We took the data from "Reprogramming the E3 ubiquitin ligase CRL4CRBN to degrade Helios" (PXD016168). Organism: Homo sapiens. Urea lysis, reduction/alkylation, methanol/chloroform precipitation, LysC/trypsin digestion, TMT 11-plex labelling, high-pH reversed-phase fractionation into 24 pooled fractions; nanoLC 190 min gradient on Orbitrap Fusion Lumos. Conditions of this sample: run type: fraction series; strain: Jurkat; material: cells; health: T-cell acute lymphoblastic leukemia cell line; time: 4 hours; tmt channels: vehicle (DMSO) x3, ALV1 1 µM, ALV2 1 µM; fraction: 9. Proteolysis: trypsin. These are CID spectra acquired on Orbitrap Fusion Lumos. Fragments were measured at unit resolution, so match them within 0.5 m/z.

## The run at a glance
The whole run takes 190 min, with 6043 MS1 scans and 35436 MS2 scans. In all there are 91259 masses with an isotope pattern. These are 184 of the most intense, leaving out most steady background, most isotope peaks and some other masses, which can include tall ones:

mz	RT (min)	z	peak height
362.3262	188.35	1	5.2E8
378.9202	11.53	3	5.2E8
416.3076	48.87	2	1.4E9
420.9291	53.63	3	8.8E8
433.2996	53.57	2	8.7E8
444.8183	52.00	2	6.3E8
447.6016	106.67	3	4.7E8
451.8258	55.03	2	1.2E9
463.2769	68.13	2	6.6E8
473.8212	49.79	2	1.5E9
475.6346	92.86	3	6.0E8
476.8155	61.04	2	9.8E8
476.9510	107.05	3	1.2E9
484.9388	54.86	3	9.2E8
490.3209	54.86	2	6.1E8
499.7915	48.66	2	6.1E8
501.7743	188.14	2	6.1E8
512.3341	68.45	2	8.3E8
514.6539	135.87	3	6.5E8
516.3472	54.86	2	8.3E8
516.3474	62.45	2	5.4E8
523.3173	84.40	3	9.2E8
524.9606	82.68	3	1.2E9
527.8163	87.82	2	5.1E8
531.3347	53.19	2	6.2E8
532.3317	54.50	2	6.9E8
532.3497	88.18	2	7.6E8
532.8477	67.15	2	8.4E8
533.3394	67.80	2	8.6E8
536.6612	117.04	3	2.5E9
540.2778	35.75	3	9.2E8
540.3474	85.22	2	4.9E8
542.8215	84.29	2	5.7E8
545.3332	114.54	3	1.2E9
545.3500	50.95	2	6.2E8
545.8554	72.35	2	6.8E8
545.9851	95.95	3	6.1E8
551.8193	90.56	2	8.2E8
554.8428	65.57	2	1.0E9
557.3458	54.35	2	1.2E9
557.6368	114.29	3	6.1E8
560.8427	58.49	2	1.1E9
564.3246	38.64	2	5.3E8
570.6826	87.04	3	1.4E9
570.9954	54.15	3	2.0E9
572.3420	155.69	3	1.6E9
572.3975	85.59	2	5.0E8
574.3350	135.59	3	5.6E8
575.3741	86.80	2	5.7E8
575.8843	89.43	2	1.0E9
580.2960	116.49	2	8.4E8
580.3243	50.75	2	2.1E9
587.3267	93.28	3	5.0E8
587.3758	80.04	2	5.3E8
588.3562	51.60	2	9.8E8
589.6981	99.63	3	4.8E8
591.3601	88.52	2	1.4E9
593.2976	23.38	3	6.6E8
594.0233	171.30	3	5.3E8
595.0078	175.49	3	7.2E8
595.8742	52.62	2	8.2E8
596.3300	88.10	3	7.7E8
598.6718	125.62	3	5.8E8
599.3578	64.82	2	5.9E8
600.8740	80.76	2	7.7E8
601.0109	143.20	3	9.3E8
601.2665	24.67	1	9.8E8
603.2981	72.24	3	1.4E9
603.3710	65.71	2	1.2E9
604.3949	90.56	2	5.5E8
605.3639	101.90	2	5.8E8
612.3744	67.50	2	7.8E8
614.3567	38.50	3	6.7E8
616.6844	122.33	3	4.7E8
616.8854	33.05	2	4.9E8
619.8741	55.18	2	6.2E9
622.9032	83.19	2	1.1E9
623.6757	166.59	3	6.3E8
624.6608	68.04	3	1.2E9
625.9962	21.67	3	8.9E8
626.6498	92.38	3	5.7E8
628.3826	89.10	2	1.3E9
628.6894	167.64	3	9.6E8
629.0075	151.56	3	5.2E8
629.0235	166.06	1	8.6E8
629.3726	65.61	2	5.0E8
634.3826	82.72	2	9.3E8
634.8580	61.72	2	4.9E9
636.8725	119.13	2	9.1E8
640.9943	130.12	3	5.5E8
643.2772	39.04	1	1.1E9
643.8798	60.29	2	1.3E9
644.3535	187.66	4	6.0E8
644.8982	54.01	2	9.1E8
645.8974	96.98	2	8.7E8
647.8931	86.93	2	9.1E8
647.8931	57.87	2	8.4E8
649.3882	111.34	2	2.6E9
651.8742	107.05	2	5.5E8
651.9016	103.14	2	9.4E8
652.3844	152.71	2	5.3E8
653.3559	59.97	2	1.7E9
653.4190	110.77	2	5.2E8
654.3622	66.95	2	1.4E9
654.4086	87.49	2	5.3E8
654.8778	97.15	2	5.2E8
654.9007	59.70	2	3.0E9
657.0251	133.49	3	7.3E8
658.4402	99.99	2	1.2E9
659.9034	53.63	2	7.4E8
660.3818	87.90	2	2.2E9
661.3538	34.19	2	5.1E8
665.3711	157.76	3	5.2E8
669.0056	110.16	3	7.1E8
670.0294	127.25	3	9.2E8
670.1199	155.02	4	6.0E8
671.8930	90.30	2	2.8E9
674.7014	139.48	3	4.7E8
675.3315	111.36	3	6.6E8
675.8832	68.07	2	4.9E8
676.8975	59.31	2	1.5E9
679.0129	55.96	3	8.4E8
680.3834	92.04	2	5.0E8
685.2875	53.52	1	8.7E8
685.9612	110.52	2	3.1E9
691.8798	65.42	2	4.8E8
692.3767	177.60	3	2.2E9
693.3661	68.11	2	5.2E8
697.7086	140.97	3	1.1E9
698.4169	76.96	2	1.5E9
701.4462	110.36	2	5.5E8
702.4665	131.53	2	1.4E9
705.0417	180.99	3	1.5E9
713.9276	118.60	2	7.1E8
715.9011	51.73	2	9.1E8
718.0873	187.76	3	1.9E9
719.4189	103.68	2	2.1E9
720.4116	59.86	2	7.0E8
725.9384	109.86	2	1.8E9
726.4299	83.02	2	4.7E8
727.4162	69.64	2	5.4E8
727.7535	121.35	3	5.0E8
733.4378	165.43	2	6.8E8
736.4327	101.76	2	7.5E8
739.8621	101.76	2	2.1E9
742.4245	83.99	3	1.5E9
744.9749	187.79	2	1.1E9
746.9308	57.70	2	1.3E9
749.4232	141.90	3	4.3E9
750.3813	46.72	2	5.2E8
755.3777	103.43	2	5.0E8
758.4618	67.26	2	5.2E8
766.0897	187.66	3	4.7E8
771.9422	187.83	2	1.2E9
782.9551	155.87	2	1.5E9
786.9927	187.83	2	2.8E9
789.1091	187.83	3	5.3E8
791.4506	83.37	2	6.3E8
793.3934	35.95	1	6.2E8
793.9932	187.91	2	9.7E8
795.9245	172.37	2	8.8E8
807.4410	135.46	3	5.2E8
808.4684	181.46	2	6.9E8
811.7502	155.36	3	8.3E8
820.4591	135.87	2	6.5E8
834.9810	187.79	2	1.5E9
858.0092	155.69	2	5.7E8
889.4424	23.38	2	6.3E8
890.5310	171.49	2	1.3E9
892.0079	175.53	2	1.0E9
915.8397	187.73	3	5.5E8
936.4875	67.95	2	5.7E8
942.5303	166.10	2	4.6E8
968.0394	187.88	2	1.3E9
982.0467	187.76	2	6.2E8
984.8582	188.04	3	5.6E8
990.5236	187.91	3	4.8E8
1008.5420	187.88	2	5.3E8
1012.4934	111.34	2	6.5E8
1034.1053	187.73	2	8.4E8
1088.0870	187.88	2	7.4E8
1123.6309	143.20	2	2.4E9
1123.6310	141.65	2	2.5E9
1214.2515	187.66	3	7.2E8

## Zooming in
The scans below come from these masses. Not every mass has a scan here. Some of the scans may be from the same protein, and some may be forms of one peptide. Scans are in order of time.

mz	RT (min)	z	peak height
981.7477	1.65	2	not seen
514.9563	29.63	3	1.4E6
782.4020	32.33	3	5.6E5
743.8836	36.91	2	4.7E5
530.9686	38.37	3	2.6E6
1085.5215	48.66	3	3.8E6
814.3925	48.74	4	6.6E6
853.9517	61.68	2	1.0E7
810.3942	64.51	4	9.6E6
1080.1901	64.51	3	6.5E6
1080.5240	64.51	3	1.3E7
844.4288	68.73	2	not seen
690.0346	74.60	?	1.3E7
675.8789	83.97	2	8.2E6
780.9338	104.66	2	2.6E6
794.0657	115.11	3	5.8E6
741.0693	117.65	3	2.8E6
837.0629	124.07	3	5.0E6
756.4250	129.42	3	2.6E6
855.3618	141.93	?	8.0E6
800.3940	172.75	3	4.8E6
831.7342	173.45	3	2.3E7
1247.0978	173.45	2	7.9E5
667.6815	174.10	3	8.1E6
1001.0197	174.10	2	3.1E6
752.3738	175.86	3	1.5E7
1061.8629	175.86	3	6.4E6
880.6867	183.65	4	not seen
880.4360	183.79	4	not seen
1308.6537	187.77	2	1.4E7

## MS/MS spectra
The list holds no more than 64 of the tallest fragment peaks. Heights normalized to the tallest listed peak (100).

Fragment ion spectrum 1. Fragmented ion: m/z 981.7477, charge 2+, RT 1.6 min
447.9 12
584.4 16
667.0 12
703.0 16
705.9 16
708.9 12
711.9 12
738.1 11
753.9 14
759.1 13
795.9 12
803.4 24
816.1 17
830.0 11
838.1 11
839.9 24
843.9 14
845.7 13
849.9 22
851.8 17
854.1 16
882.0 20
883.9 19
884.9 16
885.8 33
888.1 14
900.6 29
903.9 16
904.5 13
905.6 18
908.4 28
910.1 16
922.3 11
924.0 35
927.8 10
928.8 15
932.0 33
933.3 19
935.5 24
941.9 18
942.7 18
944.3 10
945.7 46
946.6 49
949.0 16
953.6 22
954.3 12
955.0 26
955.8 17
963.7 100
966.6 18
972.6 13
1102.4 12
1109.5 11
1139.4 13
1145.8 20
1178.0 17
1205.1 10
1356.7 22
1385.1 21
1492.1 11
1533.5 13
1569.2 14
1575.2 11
Sequence: no reliable match

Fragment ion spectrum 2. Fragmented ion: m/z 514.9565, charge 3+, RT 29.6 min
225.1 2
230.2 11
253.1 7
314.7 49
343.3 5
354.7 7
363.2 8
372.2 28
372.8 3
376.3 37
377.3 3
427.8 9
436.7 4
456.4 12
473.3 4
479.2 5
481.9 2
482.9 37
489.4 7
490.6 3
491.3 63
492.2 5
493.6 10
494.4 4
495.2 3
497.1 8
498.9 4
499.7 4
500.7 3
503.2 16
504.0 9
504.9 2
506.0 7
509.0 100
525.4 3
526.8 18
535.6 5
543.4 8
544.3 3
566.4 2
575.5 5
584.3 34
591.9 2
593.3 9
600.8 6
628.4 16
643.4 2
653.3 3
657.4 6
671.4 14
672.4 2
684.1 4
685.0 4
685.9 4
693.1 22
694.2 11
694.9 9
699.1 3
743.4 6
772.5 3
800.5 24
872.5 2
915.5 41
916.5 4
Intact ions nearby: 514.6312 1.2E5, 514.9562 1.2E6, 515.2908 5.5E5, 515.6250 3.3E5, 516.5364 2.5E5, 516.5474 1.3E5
Sequence: [+229.1629]-LLSQEDHDK[+229.1629]
Confidence in the match: very strong, 99%
Lower-ranked matches: none
Source protein: Ankyrin repeat domain-containing protein 27 (ANKRD27, Q96NW4)
Marked peaks:
314.7	y3++
343.3	b1+
363.2	y4-H2O++ or y7+++
372.2	y4++
376.3	y1+
377.3	y1+ 13C
427.8	y5-H2O++
436.7	y5++
456.4	b2+
473.3	y2-H2O+
491.3	y2+
492.2	y2+ 13C
509.0	precursor-H2O+++
525.4	b3-H2O+
526.8	b7++
543.4	b3+
584.3	b8++
600.8	y8++
628.4	y3+
671.4	b4+
672.4	b4+ 13C
743.4	y4+
800.5	b5+
872.5	y5+
915.5	b6+
916.5	b6+ 13C

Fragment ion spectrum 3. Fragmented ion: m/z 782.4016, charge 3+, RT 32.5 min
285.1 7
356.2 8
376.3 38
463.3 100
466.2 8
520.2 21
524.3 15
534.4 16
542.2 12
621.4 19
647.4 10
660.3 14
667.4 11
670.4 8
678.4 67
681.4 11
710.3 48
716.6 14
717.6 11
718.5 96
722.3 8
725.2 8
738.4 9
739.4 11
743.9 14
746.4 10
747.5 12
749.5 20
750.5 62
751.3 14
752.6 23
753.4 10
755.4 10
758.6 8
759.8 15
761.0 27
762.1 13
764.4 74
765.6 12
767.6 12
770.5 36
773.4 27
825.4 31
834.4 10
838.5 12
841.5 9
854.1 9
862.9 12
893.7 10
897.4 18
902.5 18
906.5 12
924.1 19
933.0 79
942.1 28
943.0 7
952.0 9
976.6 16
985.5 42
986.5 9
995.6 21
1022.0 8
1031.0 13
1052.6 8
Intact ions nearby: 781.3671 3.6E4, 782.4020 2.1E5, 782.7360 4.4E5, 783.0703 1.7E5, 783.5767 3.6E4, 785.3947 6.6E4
Sequence: NAVASVQNGPGGGPSSSSIGSASK[+229.1629]
Confidence in the match: very strong, 99%
Lower-ranked matches: none
Source protein: THO complex subunit 2 (THOC2, Q8NI27)
Marked peaks:
285.1	b3+
356.2	b4+
376.3	y1+
463.3	y2+
524.3	b6-H2O+
534.4	y3+
542.2	b6+
621.4	y4+
647.4	y12++ or b15++
670.4	b7+
678.4	y5+
825.4	b19-H2O++
834.4	b19++
838.5	y17++
841.5	b9+
854.1	b20-H2O++
862.9	b20++
902.5	y18++
906.5	b21++
933.0	b22-H2O++
942.1	b22++
952.0	y19++
976.6	b23-H2O++
985.5	b23++
995.6	b11+ or y20++
1031.0	y21++
1052.6	y9+ or b12+

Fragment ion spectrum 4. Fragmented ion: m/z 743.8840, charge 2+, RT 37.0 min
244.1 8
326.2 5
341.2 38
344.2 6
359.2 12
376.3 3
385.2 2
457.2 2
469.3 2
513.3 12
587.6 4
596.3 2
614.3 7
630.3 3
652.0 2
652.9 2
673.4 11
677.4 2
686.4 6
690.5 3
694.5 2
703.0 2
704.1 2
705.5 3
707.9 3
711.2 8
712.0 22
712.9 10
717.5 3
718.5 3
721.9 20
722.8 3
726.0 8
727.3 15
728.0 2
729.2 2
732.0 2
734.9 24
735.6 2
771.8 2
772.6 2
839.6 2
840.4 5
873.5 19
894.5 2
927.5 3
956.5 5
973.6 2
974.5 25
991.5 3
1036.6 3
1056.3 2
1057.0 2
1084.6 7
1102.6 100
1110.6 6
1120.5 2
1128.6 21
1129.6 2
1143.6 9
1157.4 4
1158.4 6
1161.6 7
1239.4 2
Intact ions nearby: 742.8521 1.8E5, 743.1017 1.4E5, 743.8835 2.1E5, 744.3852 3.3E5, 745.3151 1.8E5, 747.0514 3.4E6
Sequence: not identified

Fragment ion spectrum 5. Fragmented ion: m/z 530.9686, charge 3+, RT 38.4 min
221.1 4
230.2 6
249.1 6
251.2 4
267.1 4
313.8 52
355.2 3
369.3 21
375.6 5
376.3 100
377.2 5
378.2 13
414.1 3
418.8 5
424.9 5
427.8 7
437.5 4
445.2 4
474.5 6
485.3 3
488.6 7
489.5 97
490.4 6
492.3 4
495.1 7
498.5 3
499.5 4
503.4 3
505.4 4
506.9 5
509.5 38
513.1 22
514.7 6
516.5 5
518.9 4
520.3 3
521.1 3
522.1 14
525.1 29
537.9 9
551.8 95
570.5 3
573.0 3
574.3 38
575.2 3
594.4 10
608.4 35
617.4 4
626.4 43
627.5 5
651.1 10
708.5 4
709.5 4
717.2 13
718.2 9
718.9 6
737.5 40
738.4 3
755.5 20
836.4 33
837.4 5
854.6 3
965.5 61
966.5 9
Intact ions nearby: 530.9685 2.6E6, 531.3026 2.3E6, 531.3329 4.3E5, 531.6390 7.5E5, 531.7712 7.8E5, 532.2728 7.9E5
Sequence: [+229.1629]-SQEYVEHLK[+229.1629]
Confidence in the match: very strong, 99%
Lower-ranked matches: none
Source protein: Eukaryotic translation initiation factor 3 subunit C (EIF3C, Q99613) (or a close relative)
Marked peaks:
313.8	y3++
369.3	b4++ or y4-H2O++
376.3	y1+
377.2	y1+ 13C
378.2	y4++
427.8	y5++
445.2	b2+
489.5	y2+
490.4	y2+ 13C
509.5	y6++
525.1	precursor-H2O+++
551.8	b7++
574.3	b3+
575.2	b3+ 13C
608.4	b8++ or y3-H2O+
626.4	y3+
627.5	y3+ 13C
737.5	b4+
755.5	y4+
836.4	b5+
837.4	b5+ 13C
854.6	y5+
965.5	b6+
966.5	b6+ 13C

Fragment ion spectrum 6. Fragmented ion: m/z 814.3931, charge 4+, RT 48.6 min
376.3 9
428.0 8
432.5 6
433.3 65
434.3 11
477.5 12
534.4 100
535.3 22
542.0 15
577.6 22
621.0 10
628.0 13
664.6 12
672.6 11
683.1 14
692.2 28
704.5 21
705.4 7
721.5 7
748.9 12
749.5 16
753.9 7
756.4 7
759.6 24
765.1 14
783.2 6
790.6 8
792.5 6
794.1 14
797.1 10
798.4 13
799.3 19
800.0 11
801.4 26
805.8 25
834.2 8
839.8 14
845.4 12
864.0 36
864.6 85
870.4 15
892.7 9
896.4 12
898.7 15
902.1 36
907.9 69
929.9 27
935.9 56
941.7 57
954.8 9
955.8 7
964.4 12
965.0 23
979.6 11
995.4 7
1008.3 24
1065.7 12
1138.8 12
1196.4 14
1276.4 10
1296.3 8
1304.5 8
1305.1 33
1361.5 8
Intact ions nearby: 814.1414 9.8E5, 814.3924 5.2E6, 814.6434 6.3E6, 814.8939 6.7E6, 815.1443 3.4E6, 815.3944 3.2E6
Sequence: [+229.1629]-QYHPVVEATQNTESNSNM[+15.9949]DC[+57.0215]GLTGK[+229.1629]
Confidence in the match: very strong, 99%
Lower-ranked matches: none
Source protein: Lysine-specific demethylase 9 (RSBN1, Q5VWQ0)
Marked peaks:
376.3	y1+
428.0	b5++
433.3	y2+
434.3	y2+ 13C
477.5	b6++
534.4	y3+
535.3	y3+ 13C
542.0	b7++
577.6	b8++
621.0	y9++
628.0	b9++
664.6	y10++
692.2	b10++
704.5	y5+
705.4	y5+ 13C
721.5	y11++
748.9	b11++
765.1	y12++
790.6	b12-H2O++
799.3	b12++
864.0	b13++
864.6	y6+
907.9	b14++
964.4	b15++
979.6	y7+
1008.3	b16++
1138.8	b18++
1196.4	b19++
1276.4	b20++
1304.5	b21++
1361.5	b22++

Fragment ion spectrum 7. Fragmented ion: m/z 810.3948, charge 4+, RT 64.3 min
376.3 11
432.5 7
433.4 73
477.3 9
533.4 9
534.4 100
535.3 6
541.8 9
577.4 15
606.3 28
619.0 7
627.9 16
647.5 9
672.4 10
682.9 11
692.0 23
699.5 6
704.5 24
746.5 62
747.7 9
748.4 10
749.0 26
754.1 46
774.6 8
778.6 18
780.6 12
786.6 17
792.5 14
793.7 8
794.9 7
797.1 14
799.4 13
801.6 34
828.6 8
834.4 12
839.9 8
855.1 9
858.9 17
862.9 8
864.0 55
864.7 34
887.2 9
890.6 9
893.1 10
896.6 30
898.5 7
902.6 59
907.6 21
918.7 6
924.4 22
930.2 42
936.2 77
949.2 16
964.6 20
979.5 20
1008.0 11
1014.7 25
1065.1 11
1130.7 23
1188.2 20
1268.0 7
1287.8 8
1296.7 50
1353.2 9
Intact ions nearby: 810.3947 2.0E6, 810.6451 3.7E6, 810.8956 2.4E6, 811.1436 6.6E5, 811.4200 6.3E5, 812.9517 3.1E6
Compared with scan 6, this peptide measures about 15.99 Da lighter. Shared peaks include scan 6's b14++, b15++, b16++, y1+, y2+, y3+, y5+ and y7+. Shifted by that mass, divided by the ion's charge: that scan's b18++ to 1130.7, b19++ to 1188.2, b20++ to 1268.0, b21++ to 1296.7, b22++ to 1353.2.
Sequence: [+229.1629]-QYHPVVEATQNTESNSNMDC[+57.0215]GLTGK[+229.1629]
Confidence in the match: very strong, 99%
Lower-ranked matches: none
Source protein: Lysine-specific demethylase 9 (RSBN1, Q5VWQ0)
Marked peaks:
376.3	y1+
433.4	y2+
477.3	b6++
534.4	y3+
535.3	y3+ 13C
541.8	b7++
577.4	b8++
627.9	b9++
647.5	y4+
692.0	b10++
704.5	y5+
749.0	b11++
799.4	b12++
855.1	b13-H2O++
862.9	y14-H2O++
864.0	b13++
898.5	b14-H2O++
907.6	b14++
964.6	b15++
979.5	y7+
1008.0	b16++
1065.1	b17++
1130.7	b18++
1188.2	b19++
1268.0	b20++
1296.7	b21++
1353.2	b22++

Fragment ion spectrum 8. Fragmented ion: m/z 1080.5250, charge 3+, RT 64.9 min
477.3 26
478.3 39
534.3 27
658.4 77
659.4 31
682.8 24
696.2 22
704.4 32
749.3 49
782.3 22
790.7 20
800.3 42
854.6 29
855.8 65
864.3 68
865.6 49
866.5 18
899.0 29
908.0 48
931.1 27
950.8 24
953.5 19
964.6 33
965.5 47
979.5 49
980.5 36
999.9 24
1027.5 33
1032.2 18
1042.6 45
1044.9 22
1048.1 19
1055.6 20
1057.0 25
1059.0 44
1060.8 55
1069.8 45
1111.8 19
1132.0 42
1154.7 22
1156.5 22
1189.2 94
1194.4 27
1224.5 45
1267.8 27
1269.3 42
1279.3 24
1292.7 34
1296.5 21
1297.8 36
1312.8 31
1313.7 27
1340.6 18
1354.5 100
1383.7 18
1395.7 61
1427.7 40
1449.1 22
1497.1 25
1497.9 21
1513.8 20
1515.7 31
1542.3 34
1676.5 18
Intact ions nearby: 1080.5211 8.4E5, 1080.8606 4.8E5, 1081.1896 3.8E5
Sequence: [+229.1629]-QYHPVVEATQNTESNSNMDC[+57.0215]GLTGK[+229.1629] via the M+1 peak
Confidence in the match: strong, 90%
Lower-ranked matches: none
Source protein: Lysine-specific demethylase 9 (RSBN1, Q5VWQ0)
Marked peaks:
477.3	b6++
534.3	y3+
658.4	b3+
659.4	b3+ 13C
704.4	y5+
864.3	y6+
953.5	b6+
964.6	b15++
979.5	y7+
980.5	y7+ 13C
1224.5	y9+
1296.5	b21++

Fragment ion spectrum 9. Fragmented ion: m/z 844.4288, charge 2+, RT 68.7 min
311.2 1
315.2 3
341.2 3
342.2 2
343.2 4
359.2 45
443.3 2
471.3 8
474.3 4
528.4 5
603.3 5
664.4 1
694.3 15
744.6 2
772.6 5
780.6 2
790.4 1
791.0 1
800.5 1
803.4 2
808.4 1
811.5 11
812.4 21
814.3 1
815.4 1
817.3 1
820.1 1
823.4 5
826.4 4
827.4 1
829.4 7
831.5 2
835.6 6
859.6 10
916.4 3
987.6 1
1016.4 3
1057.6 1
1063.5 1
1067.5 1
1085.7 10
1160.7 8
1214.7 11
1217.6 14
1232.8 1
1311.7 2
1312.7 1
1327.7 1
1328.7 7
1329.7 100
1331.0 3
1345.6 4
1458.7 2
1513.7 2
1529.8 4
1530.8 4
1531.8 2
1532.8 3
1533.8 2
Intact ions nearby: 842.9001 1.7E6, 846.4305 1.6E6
Sequence: [+229.1629]-LQGPFSPEEDPSR
Confidence in the match: very strong, 99%
Lower-ranked matches: none
Source protein: Beta-1,3-N-acetylglucosaminyltransferase manic fringe (MFNG, O00587)
Marked peaks:
315.2	a1+
341.2	y3-H2O+
343.2	b1+
359.2	y3+
443.3	a2+
471.3	b2+
474.3	y4+
528.4	b3+
603.3	y5+
772.6	b5+
811.5	y7-H2O+
812.4	y7-NH3+
829.4	y7+
835.6	precursor-H2O++
859.6	b6+
916.4	y8+
1085.7	b8+
1160.7	y10+
1214.7	b9+
1217.6	y11+
1311.7	b10-H2O+
1328.7	y12-NH3+
1329.7	b10+
1345.6	y12+
1513.7	b12+

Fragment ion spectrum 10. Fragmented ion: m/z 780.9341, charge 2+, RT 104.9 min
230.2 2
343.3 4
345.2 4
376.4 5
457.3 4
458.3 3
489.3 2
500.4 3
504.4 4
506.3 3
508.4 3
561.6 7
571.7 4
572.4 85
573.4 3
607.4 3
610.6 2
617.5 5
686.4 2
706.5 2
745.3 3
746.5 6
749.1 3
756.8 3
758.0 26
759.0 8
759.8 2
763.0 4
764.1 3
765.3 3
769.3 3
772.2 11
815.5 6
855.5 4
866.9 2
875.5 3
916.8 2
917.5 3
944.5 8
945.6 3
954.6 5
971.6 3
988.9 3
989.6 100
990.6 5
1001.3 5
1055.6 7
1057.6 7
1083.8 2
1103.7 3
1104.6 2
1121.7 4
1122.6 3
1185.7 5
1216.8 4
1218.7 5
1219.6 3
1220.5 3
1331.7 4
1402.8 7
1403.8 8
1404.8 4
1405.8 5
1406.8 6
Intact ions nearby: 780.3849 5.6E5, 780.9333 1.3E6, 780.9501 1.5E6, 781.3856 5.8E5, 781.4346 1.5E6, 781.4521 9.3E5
Sequence: [+229.1629]-LNDPSVVTPFSR
Confidence in the match: very strong, 99%
Lower-ranked matches: none
Source protein: Ankyrin repeat domain-containing protein 27 (ANKRD27, Q96NW4)
Marked peaks:
343.3	b1+
457.3	b2+
489.3	y4-NH3+
506.3	y4+
572.4	b3+
573.4	b3+ 13C
607.4	y5+
706.5	y6+
772.2	precursor-H2O++
855.5	b6+
875.5	y8-NH3+
954.6	b7+
971.6	y9-H2O+
989.6	y9+
990.6	y9+ 13C
1055.6	b8+
1218.7	y11+
1219.6	y11+ 13C

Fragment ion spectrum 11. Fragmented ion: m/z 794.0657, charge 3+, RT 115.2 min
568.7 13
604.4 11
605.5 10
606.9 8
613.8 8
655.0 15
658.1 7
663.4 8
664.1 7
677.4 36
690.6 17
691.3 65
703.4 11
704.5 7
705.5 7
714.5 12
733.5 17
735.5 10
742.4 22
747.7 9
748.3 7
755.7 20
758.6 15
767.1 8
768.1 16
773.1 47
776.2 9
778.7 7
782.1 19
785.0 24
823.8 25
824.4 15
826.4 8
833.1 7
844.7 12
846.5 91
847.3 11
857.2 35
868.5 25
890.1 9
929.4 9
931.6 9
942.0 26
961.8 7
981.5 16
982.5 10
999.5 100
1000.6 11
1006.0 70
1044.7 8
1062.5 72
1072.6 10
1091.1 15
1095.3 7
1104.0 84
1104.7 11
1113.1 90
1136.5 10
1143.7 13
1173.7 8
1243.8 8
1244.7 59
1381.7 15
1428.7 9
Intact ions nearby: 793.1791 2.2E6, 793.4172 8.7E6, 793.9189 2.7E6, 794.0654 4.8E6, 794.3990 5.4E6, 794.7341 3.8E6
Sequence: [+229.1629]-EC[+57.0215]TLLPETAHPDAAFQLTH
Confidence in the match: very strong, 99%
Lower-ranked matches: none
Source protein: Integrator complex subunit 14 (INTS14, Q96SY0)
Marked peaks:
568.7	y10++
604.4	y11++
613.8	b9-H2O++
655.0	y12++
691.3	b10++
733.5	b4+
768.1	y14++
833.1	b13++
846.5	b5+
847.3	b5+ 13C
868.5	b14++
931.6	y17++
942.0	b15++
999.5	y9+
1000.6	y9+ 13C
1006.0	b16++
1062.5	b17++
1072.6	b7+
1104.0	b18-H2O++
1113.1	b18++
1136.5	y10+
1173.7	b8+
1244.7	b9+
1381.7	b10+

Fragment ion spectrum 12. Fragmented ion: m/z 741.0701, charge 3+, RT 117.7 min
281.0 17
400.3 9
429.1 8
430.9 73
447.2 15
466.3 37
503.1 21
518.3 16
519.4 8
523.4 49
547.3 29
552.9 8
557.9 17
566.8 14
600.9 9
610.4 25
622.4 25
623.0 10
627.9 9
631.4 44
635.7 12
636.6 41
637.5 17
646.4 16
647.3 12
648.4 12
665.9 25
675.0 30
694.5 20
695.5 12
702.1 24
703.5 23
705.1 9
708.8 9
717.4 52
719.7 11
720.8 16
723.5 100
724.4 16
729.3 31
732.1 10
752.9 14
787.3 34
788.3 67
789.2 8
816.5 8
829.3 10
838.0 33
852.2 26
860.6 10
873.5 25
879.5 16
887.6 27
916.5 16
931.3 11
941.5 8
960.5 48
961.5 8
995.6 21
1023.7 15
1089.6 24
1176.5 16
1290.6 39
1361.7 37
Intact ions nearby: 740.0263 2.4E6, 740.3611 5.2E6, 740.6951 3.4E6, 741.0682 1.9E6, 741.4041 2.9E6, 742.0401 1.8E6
Sequence: [+229.1629]-VAPLLHANSESGVAVWEGR
Confidence in the match: very strong, 99%
Lower-ranked matches: none
Source protein: Kelch-like protein 36 (KLHL36, Q8N4N3)
Marked peaks:
400.3	b2+
430.9	b6++
466.3	b7++
523.4	b8++
547.3	y4+
557.9	b9-H2O++
566.8	b9++
610.4	b4+
622.4	b10-H2O++
631.4	b10++
646.4	y5+
665.9	b11-H2O++
675.0	b11++
694.5	b12-H2O++
703.5	b12++
717.4	y6+
723.5	b5+
724.4	b5+ 13C
752.9	b13++
788.3	b14++
816.5	y7+
838.0	b15++
860.6	b6+
873.5	y8+
931.3	b16++
960.5	y9+
961.5	y9+ 13C
995.6	b17++
1089.6	y10+
1176.5	y11+
1290.6	y12+
1361.7	y13+

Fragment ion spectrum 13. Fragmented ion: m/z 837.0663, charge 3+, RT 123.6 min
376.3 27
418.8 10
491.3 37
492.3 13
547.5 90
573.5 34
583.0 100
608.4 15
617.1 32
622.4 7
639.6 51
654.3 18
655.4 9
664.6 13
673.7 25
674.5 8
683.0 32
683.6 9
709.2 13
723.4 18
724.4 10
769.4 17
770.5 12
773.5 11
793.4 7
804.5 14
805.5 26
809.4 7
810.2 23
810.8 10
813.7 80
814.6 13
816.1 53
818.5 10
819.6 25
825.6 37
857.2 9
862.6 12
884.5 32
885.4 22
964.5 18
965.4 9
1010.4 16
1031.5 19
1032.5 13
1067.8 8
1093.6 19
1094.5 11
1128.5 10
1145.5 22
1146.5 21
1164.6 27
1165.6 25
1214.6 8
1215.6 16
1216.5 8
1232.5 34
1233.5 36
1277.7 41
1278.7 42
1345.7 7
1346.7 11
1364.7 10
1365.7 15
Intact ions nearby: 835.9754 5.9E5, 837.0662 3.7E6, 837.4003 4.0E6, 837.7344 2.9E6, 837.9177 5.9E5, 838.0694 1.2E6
Sequence: [+229.1629]-DYNTLQEALSNM[+15.9949]DDYDK[+229.1629]
Confidence in the match: very strong, 99%
Lower-ranked matches: none
Source protein: Integrator complex subunit 14 (INTS14, Q96SY0)
Marked peaks:
376.3	y1+
491.3	y2+
492.3	y2+ 13C
547.5	b7++
583.0	b8++
617.1	y8++
622.4	b3+
639.6	b9++
654.3	y3+
655.4	y3+ 13C
683.0	b10++
709.2	y10++
723.4	b4+
724.4	b4+ 13C
769.4	y4+
773.5	y11++
804.5	b12-H2O++
813.7	b12++
818.5	b5-H2O+
884.5	y5+
885.4	y5+ 13C
964.5	b6+
965.4	b6+ 13C
1031.5	y6+
1032.5	y6+ 13C
1067.8	b16++
1093.6	b7+
1094.5	b7+ 13C
1128.5	y7-NH3+
1145.5	y7+
1164.6	b8+
1214.6	y8-H2O+
1215.6	y8-NH3+
1216.5	y8-NH3+ 13C
1232.5	y8+
1277.7	b9+
1345.7	y9+
1346.7	b10-H2O+
1364.7	b10+

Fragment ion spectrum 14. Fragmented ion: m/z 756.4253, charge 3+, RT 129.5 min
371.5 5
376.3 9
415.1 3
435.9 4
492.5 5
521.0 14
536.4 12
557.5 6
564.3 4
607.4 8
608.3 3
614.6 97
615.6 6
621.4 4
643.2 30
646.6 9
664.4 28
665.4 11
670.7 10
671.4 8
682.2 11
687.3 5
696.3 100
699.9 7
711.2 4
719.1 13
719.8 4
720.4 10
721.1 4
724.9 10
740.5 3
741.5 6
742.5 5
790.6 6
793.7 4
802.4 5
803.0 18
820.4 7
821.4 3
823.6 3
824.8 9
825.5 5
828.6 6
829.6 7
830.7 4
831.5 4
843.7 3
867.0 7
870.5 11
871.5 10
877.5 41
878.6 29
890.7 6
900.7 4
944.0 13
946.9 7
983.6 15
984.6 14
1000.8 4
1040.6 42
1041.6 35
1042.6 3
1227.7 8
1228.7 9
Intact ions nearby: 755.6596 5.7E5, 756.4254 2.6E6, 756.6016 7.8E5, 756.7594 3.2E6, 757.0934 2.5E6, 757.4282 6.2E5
Sequence: [+229.1629]-GAAQLAELGPPGVGGVGAC[+57.0215]K[+229.1629]
Confidence in the match: very strong, 99%
Lower-ranked matches: none
Source protein: 1-phosphatidylinositol 4,5-bisphosphate phosphodiesterase beta-2 (PLCB2, Q00722)
Marked peaks:
376.3	y1+
521.0	b9++
536.4	y2+
607.4	y3+
608.3	y3+ 13C
614.6	y11++
643.2	y12++
646.6	b12++
664.4	y4+
665.4	y4+ 13C
696.3	b13++
724.9	b14++
741.5	b6+
820.4	y6+
821.4	y6+ 13C
870.5	b7+
877.5	y7+
878.6	y7+ 13C
983.6	b8+
1040.6	b9+
1041.6	b9+ 13C
1227.7	y11+

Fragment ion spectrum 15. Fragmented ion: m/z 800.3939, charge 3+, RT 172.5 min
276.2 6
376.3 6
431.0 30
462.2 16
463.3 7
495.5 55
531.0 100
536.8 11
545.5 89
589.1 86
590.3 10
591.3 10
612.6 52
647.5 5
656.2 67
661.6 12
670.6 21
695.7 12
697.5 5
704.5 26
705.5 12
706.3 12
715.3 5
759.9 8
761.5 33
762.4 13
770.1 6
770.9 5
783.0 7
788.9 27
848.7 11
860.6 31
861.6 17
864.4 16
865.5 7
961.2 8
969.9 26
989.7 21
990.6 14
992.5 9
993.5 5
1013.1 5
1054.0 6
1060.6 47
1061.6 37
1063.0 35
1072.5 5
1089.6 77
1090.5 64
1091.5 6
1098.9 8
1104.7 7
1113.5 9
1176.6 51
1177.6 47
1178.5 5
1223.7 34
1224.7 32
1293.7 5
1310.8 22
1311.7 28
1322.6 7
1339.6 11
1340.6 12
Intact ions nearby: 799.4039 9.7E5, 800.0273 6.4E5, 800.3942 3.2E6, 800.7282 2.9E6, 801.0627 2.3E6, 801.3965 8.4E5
Sequence: [+229.1629]-FDVLGVEAYSPQC[+57.0215]NQWTR
Confidence in the match: very strong, 99%
Lower-ranked matches: none
Source protein: Kelch-like protein 36 (KLHL36, Q8N4N3)
Marked peaks:
276.2	y2+
431.0	b6++
462.2	y3+
463.3	y3+ 13C
495.5	b7++
531.0	b8++
545.5	y8++
589.1	y9++
590.3	y4+
591.3	b3+
612.6	b9++
656.2	b10++
661.6	y10-H2O++
670.6	y10++
695.7	b11-H2O++
704.5	b4+ or y5+
761.5	b5+
762.4	b5+ 13C
848.7	b13++ or y14++
860.6	b6+
861.6	b6+ 13C
864.4	y6+
865.5	y6+ 13C
969.9	b15++
989.7	b7+
990.6	b7+ 13C
992.5	y7+
993.5	y7+ 13C
1060.6	b8+
1061.6	b8+ 13C
1063.0	b16++
1072.5	y8-NH3+
1089.6	y8+
1090.5	y8+ 13C
1176.6	y9+
1177.6	y9+ 13C
1223.7	b9+
1224.7	b9+ 13C
1310.8	b10+
1322.6	y10-NH3+
1339.6	y10+

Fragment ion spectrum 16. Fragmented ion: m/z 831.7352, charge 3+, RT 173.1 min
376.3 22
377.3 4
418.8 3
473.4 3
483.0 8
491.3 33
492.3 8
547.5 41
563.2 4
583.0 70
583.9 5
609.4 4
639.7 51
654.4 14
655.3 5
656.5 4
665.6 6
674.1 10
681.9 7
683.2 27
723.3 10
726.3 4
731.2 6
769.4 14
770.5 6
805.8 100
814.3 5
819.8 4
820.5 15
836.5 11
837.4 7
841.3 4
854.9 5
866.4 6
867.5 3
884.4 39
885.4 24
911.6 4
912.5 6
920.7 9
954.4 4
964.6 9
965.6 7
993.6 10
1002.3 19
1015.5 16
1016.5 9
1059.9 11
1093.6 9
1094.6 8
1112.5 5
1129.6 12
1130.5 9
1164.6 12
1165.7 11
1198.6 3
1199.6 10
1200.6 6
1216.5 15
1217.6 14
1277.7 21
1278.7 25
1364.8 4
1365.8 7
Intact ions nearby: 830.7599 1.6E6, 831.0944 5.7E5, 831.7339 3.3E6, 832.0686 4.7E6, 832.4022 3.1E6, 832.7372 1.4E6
Against scan 13, the neutral mass is about 15.99 Da lighter. Shared peaks include that scan's b9++, b10+, b10++, y1+, y2+, y3+, y4+ and y5+. Moved by the same mass, divided by the ion's charge: that scan's b12++ to 805.8, b16++ to 1059.9, y6+ to 1015.5, y7+ to 1129.6, y8+ to 1216.5.
Sequence: [+229.1629]-DYNTLQEALSNMDDYDK[+229.1629]
Confidence in the match: very strong, 99%
Lower-ranked matches: none
Source protein: Integrator complex subunit 14 (INTS14, Q96SY0)
Marked peaks:
376.3	y1+
377.3	y1+ 13C
473.4	y2-H2O+
491.3	y2+
492.3	y2+ 13C
547.5	b7++
583.0	b8++
639.7	b9++
654.4	y3+
655.3	y3+ 13C
665.6	y9++
674.1	b10-H2O++
683.2	b10++
723.3	b4+
769.4	y4+
770.5	y4+ 13C
805.8	b12++
820.5	y12-H2O++
836.5	b5+
837.4	b5+ 13C
866.4	y5-H2O+
884.4	y5+
885.4	y5+ 13C
911.6	b14-H2O++
920.7	b14++
964.6	b6+
965.6	b6+ 13C
993.6	y15++
1002.3	b15++
1015.5	y6+
1016.5	y6+ 13C
1059.9	b16++
1093.6	b7+
1094.6	b7+ 13C
1112.5	y7-NH3+
1129.6	y7+
1130.5	y7+ 13C
1164.6	b8+
1165.7	b8+ 13C
1198.6	y8-H2O+
1199.6	y8-NH3+
1200.6	y8-NH3+ 13C
1216.5	y8+
1217.6	y8+ 13C
1277.7	b9+
1364.8	b10+

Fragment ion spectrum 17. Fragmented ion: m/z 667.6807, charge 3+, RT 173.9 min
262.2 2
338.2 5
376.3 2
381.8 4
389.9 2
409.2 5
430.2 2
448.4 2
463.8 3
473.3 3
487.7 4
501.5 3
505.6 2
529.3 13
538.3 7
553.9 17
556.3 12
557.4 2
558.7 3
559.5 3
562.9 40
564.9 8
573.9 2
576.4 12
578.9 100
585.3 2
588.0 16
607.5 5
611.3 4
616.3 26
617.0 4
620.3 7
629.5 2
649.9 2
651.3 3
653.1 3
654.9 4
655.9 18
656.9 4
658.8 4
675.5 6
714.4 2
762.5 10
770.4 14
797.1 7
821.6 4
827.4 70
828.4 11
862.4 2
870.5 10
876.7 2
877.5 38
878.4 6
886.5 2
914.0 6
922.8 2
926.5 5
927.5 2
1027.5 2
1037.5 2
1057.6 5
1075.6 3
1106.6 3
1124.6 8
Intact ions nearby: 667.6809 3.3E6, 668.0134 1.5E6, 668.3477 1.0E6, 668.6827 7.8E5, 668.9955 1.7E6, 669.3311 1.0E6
Sequence: [+229.1629]-FAQVSDPTVGVDFFSR
Confidence in the match: very strong, 99%
Lower-ranked matches: none
Source protein: Ras-related protein Rab-39B (RAB39B, Q96DA2)
Marked peaks:
262.2	y2+
409.2	y3+
448.4	b2+
463.8	y8++
529.3	b8-H2O++
553.9	y10-H2O++
556.3	y4+
557.4	y4+ 13C
562.9	y10++
576.4	b3+
578.9	b9-H2O++
588.0	b9++
616.3	b10++
620.3	y11++
675.5	b4+
762.5	b5+
770.4	y6+
827.4	y7+
828.4	y7+ 13C
870.5	b14++
877.5	b6+
878.4	b6+ 13C
914.0	b15++
926.5	y8+
927.5	y8+ 13C
1057.6	b8-H2O+
1075.6	b8+
1106.6	y10-H2O+
1124.6	y10+

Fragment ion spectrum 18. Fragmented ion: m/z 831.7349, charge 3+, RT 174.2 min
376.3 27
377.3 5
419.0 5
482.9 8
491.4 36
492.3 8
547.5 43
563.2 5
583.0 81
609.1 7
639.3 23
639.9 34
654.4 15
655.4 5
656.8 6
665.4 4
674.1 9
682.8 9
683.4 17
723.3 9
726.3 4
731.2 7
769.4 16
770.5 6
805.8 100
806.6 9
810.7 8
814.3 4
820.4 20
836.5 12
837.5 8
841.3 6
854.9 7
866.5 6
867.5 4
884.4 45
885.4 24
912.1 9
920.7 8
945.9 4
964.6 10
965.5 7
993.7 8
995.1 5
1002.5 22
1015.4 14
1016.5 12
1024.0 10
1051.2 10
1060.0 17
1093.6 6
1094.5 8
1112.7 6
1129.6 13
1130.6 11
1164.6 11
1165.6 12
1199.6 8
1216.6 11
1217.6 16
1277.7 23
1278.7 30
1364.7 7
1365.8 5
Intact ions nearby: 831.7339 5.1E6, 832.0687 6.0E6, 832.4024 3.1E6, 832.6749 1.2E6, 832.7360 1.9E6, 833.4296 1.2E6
The same precursor as scan 16. The peaks in common include that scan's y3+, y4+, y5+, y6+, y7+, y8+, y9++ and y15++.
Sequence: [+229.1629]-DYNTLQEALSNMDDYDK[+229.1629]
Confidence in the match: very strong, 99%
Lower-ranked matches: none
Source protein: Integrator complex subunit 14 (INTS14, Q96SY0)
Marked peaks:
376.3	y1+
377.3	y1+ 13C
491.4	y2+
492.3	y2+ 13C
547.5	b7++
583.0	b8++
609.1	y8++
639.3	b9++
654.4	y3+
655.4	y3+ 13C
665.4	y9++
674.1	b10-H2O++
682.8	b10++
723.3	b4+
769.4	y4+
770.5	y4+ 13C
805.8	b12++
836.5	b5+
837.5	b5+ 13C
866.5	y5-H2O+
867.5	y5-H2O+ 13C
884.4	y5+
885.4	y5+ 13C
920.7	b14++
964.6	b6+
965.5	b6+ 13C
993.7	y15++
1015.4	y6+
1060.0	b16++
1093.6	b7+
1129.6	y7+
1130.6	y7+ 13C
1164.6	b8+
1199.6	y8-NH3+
1216.6	y8+
1277.7	b9+
1364.7	b10+
1365.8	b10+ 13C

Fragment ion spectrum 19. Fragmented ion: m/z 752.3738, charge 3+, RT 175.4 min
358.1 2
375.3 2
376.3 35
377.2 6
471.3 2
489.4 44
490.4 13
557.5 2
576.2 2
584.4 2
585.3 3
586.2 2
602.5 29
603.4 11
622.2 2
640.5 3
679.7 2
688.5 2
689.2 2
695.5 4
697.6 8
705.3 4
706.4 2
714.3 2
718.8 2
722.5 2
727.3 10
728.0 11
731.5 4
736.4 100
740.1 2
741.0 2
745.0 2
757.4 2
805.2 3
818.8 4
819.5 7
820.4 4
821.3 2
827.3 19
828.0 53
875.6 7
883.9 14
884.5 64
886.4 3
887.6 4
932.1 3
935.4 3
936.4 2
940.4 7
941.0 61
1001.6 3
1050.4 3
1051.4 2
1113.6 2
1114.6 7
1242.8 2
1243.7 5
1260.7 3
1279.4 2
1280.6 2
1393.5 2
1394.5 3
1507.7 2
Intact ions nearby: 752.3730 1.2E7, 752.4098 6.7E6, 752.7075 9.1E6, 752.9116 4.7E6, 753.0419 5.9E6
Sequence: [+229.1629]-C[+57.0215]WEDDDNDNLFLIK[+229.1629]
Confidence in the match: very strong, 99%
Lower-ranked matches: none
Source protein: Zinc finger CCHC domain-containing protein 7 (ZCCHC7, Q8N3Z6)
Marked peaks:
375.3	y4++
376.3	y1+
377.2	y1+ 13C
489.4	y2+
490.4	y2+ 13C
576.2	b2+
602.5	y3+
640.5	b8++
705.3	b3+
706.4	b3+ 13C
731.5	y4-H2O+
827.3	b11++
883.9	b12++
935.4	b5+
936.4	b5+ 13C
940.4	b13++
1050.4	b6+
1051.4	b6+ 13C
1279.4	b8+
1393.5	b9+

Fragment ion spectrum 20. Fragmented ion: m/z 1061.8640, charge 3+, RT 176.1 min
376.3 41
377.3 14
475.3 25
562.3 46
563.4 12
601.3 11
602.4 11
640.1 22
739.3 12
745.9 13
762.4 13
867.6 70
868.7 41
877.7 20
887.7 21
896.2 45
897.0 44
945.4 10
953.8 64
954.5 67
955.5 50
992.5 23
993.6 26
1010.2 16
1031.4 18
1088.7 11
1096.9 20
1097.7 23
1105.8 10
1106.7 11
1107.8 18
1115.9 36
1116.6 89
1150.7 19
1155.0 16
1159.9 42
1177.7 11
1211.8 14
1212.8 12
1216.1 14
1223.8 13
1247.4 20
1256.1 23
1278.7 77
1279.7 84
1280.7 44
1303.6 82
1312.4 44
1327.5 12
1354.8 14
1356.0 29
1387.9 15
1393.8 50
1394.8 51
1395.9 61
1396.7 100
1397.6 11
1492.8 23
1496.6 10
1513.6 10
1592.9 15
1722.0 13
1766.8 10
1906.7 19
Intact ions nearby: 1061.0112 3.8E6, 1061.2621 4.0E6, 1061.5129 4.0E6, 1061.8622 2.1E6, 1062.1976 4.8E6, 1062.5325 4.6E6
Sequence: [+229.1629]-FTNFQSPNIDPTEENDLDDSLSVK[+229.1629]
Confidence in the match: very strong, 99%
Lower-ranked matches: none
Source protein: Aftiphilin (AFTPH, Q6ULP2)
Marked peaks:
376.3	y1+
475.3	y2+
562.3	y3+
563.4	y3+ 13C
739.3	b4+
745.9	b11++
762.4	y5+
896.2	y14++
953.8	y15++
954.5	b6+
955.5	b6+ 13C
992.5	y7+
1010.2	y16++
1096.9	b17++
1106.7	y18-H2O++
1115.9	y18++
1211.8	b19++
1278.7	b9+
1393.8	b10+
1394.8	b10+ 13C
1395.9	b23-H2O++
1592.9	y12+

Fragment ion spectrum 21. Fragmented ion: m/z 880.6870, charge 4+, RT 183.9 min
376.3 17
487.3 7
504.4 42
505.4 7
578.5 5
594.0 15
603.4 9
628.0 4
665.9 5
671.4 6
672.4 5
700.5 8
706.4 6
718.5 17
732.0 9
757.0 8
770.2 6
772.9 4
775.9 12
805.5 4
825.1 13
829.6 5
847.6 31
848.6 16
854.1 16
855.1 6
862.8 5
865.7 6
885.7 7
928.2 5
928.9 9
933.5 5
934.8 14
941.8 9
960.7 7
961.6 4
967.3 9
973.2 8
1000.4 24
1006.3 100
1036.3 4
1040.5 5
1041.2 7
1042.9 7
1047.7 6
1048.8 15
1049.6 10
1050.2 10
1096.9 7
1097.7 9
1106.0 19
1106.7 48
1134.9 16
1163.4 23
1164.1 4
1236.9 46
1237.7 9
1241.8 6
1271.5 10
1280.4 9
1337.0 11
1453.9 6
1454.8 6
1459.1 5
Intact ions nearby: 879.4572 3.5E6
Sequence: [+229.1629]-C[+57.0215]M[+15.9949]LFSSALVSSHSDNESLGGFSIEDVQK[+229.1629] via the M+1 peak
Confidence in the match: strong, 95%
Lower-ranked matches: none
Source protein: PHD finger protein 6 (PHF6, Q8IWS0)
Marked peaks:
376.3	y1+
487.3	y2-NH3+
504.4	y2+
505.4	y2+ 13C
603.4	y3+
700.5	y4-H2O+
718.5	y4+
829.6	y5-H2O+
847.6	y5+
848.6	y5+ 13C
941.8	b15++
960.7	y6+
961.6	y6+ 13C
1006.3	b16++
1040.5	b17-H2O++
1047.7	y7+
1049.6	b17++
1106.0	b18++
1134.9	b19++
1163.4	b20++
1236.9	b21++
1237.7	b9-NH3+
1280.4	b22++
1337.0	b23++

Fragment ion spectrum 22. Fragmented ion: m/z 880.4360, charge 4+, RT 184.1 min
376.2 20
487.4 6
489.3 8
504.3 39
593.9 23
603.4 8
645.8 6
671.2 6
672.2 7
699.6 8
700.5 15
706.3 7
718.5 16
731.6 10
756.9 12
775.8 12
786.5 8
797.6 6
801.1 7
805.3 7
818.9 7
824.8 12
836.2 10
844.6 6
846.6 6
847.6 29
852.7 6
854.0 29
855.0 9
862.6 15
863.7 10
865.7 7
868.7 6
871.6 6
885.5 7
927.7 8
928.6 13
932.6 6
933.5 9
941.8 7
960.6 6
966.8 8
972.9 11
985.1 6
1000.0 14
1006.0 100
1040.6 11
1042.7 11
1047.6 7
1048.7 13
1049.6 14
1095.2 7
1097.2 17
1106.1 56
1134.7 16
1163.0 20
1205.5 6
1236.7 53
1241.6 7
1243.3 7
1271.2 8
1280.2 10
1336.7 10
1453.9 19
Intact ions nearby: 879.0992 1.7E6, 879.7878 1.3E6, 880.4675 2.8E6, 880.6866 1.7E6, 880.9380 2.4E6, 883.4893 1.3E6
Sequence: [+229.1629]-C[+57.0215]M[+15.9949]LFSSALVSSHSDNESLGGFSIEDVQK[+229.1629]
Confidence in the match: very strong, 99%
Lower-ranked matches: none
Source protein: PHD finger protein 6 (PHF6, Q8IWS0)
Marked peaks:
376.2	y1+
487.4	y2-NH3+
504.3	y2+
603.4	y3+
700.5	y4-H2O+
718.5	y4+
847.6	y5+
932.6	b15-H2O++
960.6	y6+
1006.0	b16++
1040.6	b17-H2O++
1047.6	y7+
1049.6	b17++
1097.2	b18-H2O++
1106.1	b18++
1134.7	b19++
1163.0	b20++
1236.7	b21++ or b9-H2O+
1271.2	b22-H2O++
1280.2	b22++
1336.7	b23++

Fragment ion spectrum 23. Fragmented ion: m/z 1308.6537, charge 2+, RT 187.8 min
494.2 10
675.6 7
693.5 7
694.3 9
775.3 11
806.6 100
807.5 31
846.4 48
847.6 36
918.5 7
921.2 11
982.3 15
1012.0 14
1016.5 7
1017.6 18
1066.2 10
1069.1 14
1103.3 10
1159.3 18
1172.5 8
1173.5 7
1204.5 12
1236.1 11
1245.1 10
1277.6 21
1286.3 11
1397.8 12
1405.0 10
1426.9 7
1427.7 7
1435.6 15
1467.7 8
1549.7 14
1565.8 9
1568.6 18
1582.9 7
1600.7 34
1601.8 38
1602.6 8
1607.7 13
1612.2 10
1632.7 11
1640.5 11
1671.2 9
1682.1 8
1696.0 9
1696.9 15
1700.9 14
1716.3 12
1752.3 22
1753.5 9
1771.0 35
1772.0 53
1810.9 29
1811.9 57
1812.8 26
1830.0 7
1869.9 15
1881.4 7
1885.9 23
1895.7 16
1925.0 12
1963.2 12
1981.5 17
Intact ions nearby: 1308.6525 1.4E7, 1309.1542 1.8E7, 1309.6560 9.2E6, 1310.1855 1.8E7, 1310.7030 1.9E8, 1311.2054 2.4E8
Sequence: [+229.1629]-AQSSQDAVSSMNLFDLGGQYLR
Confidence in the match: strong, 90%
Lower-ranked matches: none
Source protein: Poly(U)-binding-splicing factor PUF60 (PUF60, Q9UHX1)
Marked peaks:
693.5	y6+
806.6	y7+
807.5	y7+ 13C
846.4	b6+
1016.5	b8+
1172.5	b10-H2O+
1277.6	y11-H2O+
1435.6	b12+
1582.9	y14-H2O+
1600.7	y14+
1601.8	y14+ 13C
1771.0	y16+
1810.9	b15+
1885.9	y17+

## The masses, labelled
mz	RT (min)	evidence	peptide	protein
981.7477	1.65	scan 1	unassigned	-
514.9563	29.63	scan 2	[+229.1629]-LLSQEDHDK[+229.1629]	ANKRD27
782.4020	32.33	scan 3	NAVASVQNGPGGGPSSSSIGSASK[+229.1629]	THOC2
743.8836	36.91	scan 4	unassigned	-
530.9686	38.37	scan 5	[+229.1629]-SQEYVEHLK[+229.1629]	EIF3C (or a close relative)
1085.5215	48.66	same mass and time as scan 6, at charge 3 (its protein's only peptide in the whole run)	[+229.1629]-QYHPVVEATQNTESNSNM[+15.9949]DC[+57.0215]GLTGK[+229.1629]	RSBN1 (rests on one peptide)
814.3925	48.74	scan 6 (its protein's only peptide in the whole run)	[+229.1629]-QYHPVVEATQNTESNSNM[+15.9949]DC[+57.0215]GLTGK[+229.1629]	RSBN1 (rests on one peptide)
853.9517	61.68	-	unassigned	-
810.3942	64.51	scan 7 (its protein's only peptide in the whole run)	[+229.1629]-QYHPVVEATQNTESNSNMDC[+57.0215]GLTGK[+229.1629]	RSBN1 (rests on one peptide)
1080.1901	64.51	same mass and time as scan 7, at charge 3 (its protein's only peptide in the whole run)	[+229.1629]-QYHPVVEATQNTESNSNMDC[+57.0215]GLTGK[+229.1629]	RSBN1 (rests on one peptide)
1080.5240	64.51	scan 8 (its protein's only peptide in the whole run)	[+229.1629]-QYHPVVEATQNTESNSNMDC[+57.0215]GLTGK[+229.1629] via the M+1 peak	RSBN1 (rests on one peptide)
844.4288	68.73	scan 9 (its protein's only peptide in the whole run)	[+229.1629]-LQGPFSPEEDPSR	MFNG (rests on one peptide)
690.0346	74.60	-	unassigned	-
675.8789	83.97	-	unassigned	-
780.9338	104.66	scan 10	[+229.1629]-LNDPSVVTPFSR	ANKRD27
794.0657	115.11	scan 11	[+229.1629]-EC[+57.0215]TLLPETAHPDAAFQLTH	INTS14
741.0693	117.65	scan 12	[+229.1629]-VAPLLHANSESGVAVWEGR	KLHL36
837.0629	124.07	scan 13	[+229.1629]-DYNTLQEALSNM[+15.9949]DDYDK[+229.1629]	INTS14
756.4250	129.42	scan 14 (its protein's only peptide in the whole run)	[+229.1629]-GAAQLAELGPPGVGGVGAC[+57.0215]K[+229.1629]	PLCB2 (rests on one peptide)
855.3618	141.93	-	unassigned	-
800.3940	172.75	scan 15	[+229.1629]-FDVLGVEAYSPQC[+57.0215]NQWTR	KLHL36
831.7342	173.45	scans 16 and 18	[+229.1629]-DYNTLQEALSNMDDYDK[+229.1629]	INTS14
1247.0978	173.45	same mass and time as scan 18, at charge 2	[+229.1629]-DYNTLQEALSNMDDYDK[+229.1629]	INTS14
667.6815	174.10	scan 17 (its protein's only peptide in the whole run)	[+229.1629]-FAQVSDPTVGVDFFSR	RAB39B (rests on one peptide)
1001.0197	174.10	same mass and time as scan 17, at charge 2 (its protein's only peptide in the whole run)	[+229.1629]-FAQVSDPTVGVDFFSR	RAB39B (rests on one peptide)
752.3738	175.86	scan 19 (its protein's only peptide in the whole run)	[+229.1629]-C[+57.0215]WEDDDNDNLFLIK[+229.1629]	ZCCHC7 (rests on one peptide)
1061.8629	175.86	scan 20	[+229.1629]-FTNFQSPNIDPTEENDLDDSLSVK[+229.1629]	AFTPH
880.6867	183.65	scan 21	[+229.1629]-C[+57.0215]M[+15.9949]LFSSALVSSHSDNESLGGFSIEDVQK[+229.1629] via the M+1 peak	PHF6
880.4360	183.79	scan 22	[+229.1629]-C[+57.0215]M[+15.9949]LFSSALVSSHSDNESLGGFSIEDVQK[+229.1629]	PHF6
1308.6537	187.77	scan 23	[+229.1629]-AQSSQDAVSSMNLFDLGGQYLR	PUF60

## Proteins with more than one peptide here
- Scans 2 and 10: 2 peptides of Ankyrin repeat domain-containing protein 27 (ANKRD27, Q96NW4). These scans cover residues 416-424 and 448-459 of its 1050 residues.
- Scans 11, 13, 16 and 18: 2 peptides of Integrator complex subunit 14 (INTS14, Q96SY0). These scans cover residues 69-85 and 463-481 of its 518 residues.
- Scans 12 and 15: 2 peptides of Kelch-like protein 36 (KLHL36, Q8N4N3). These scans cover residues 511-547 of its 616 residues.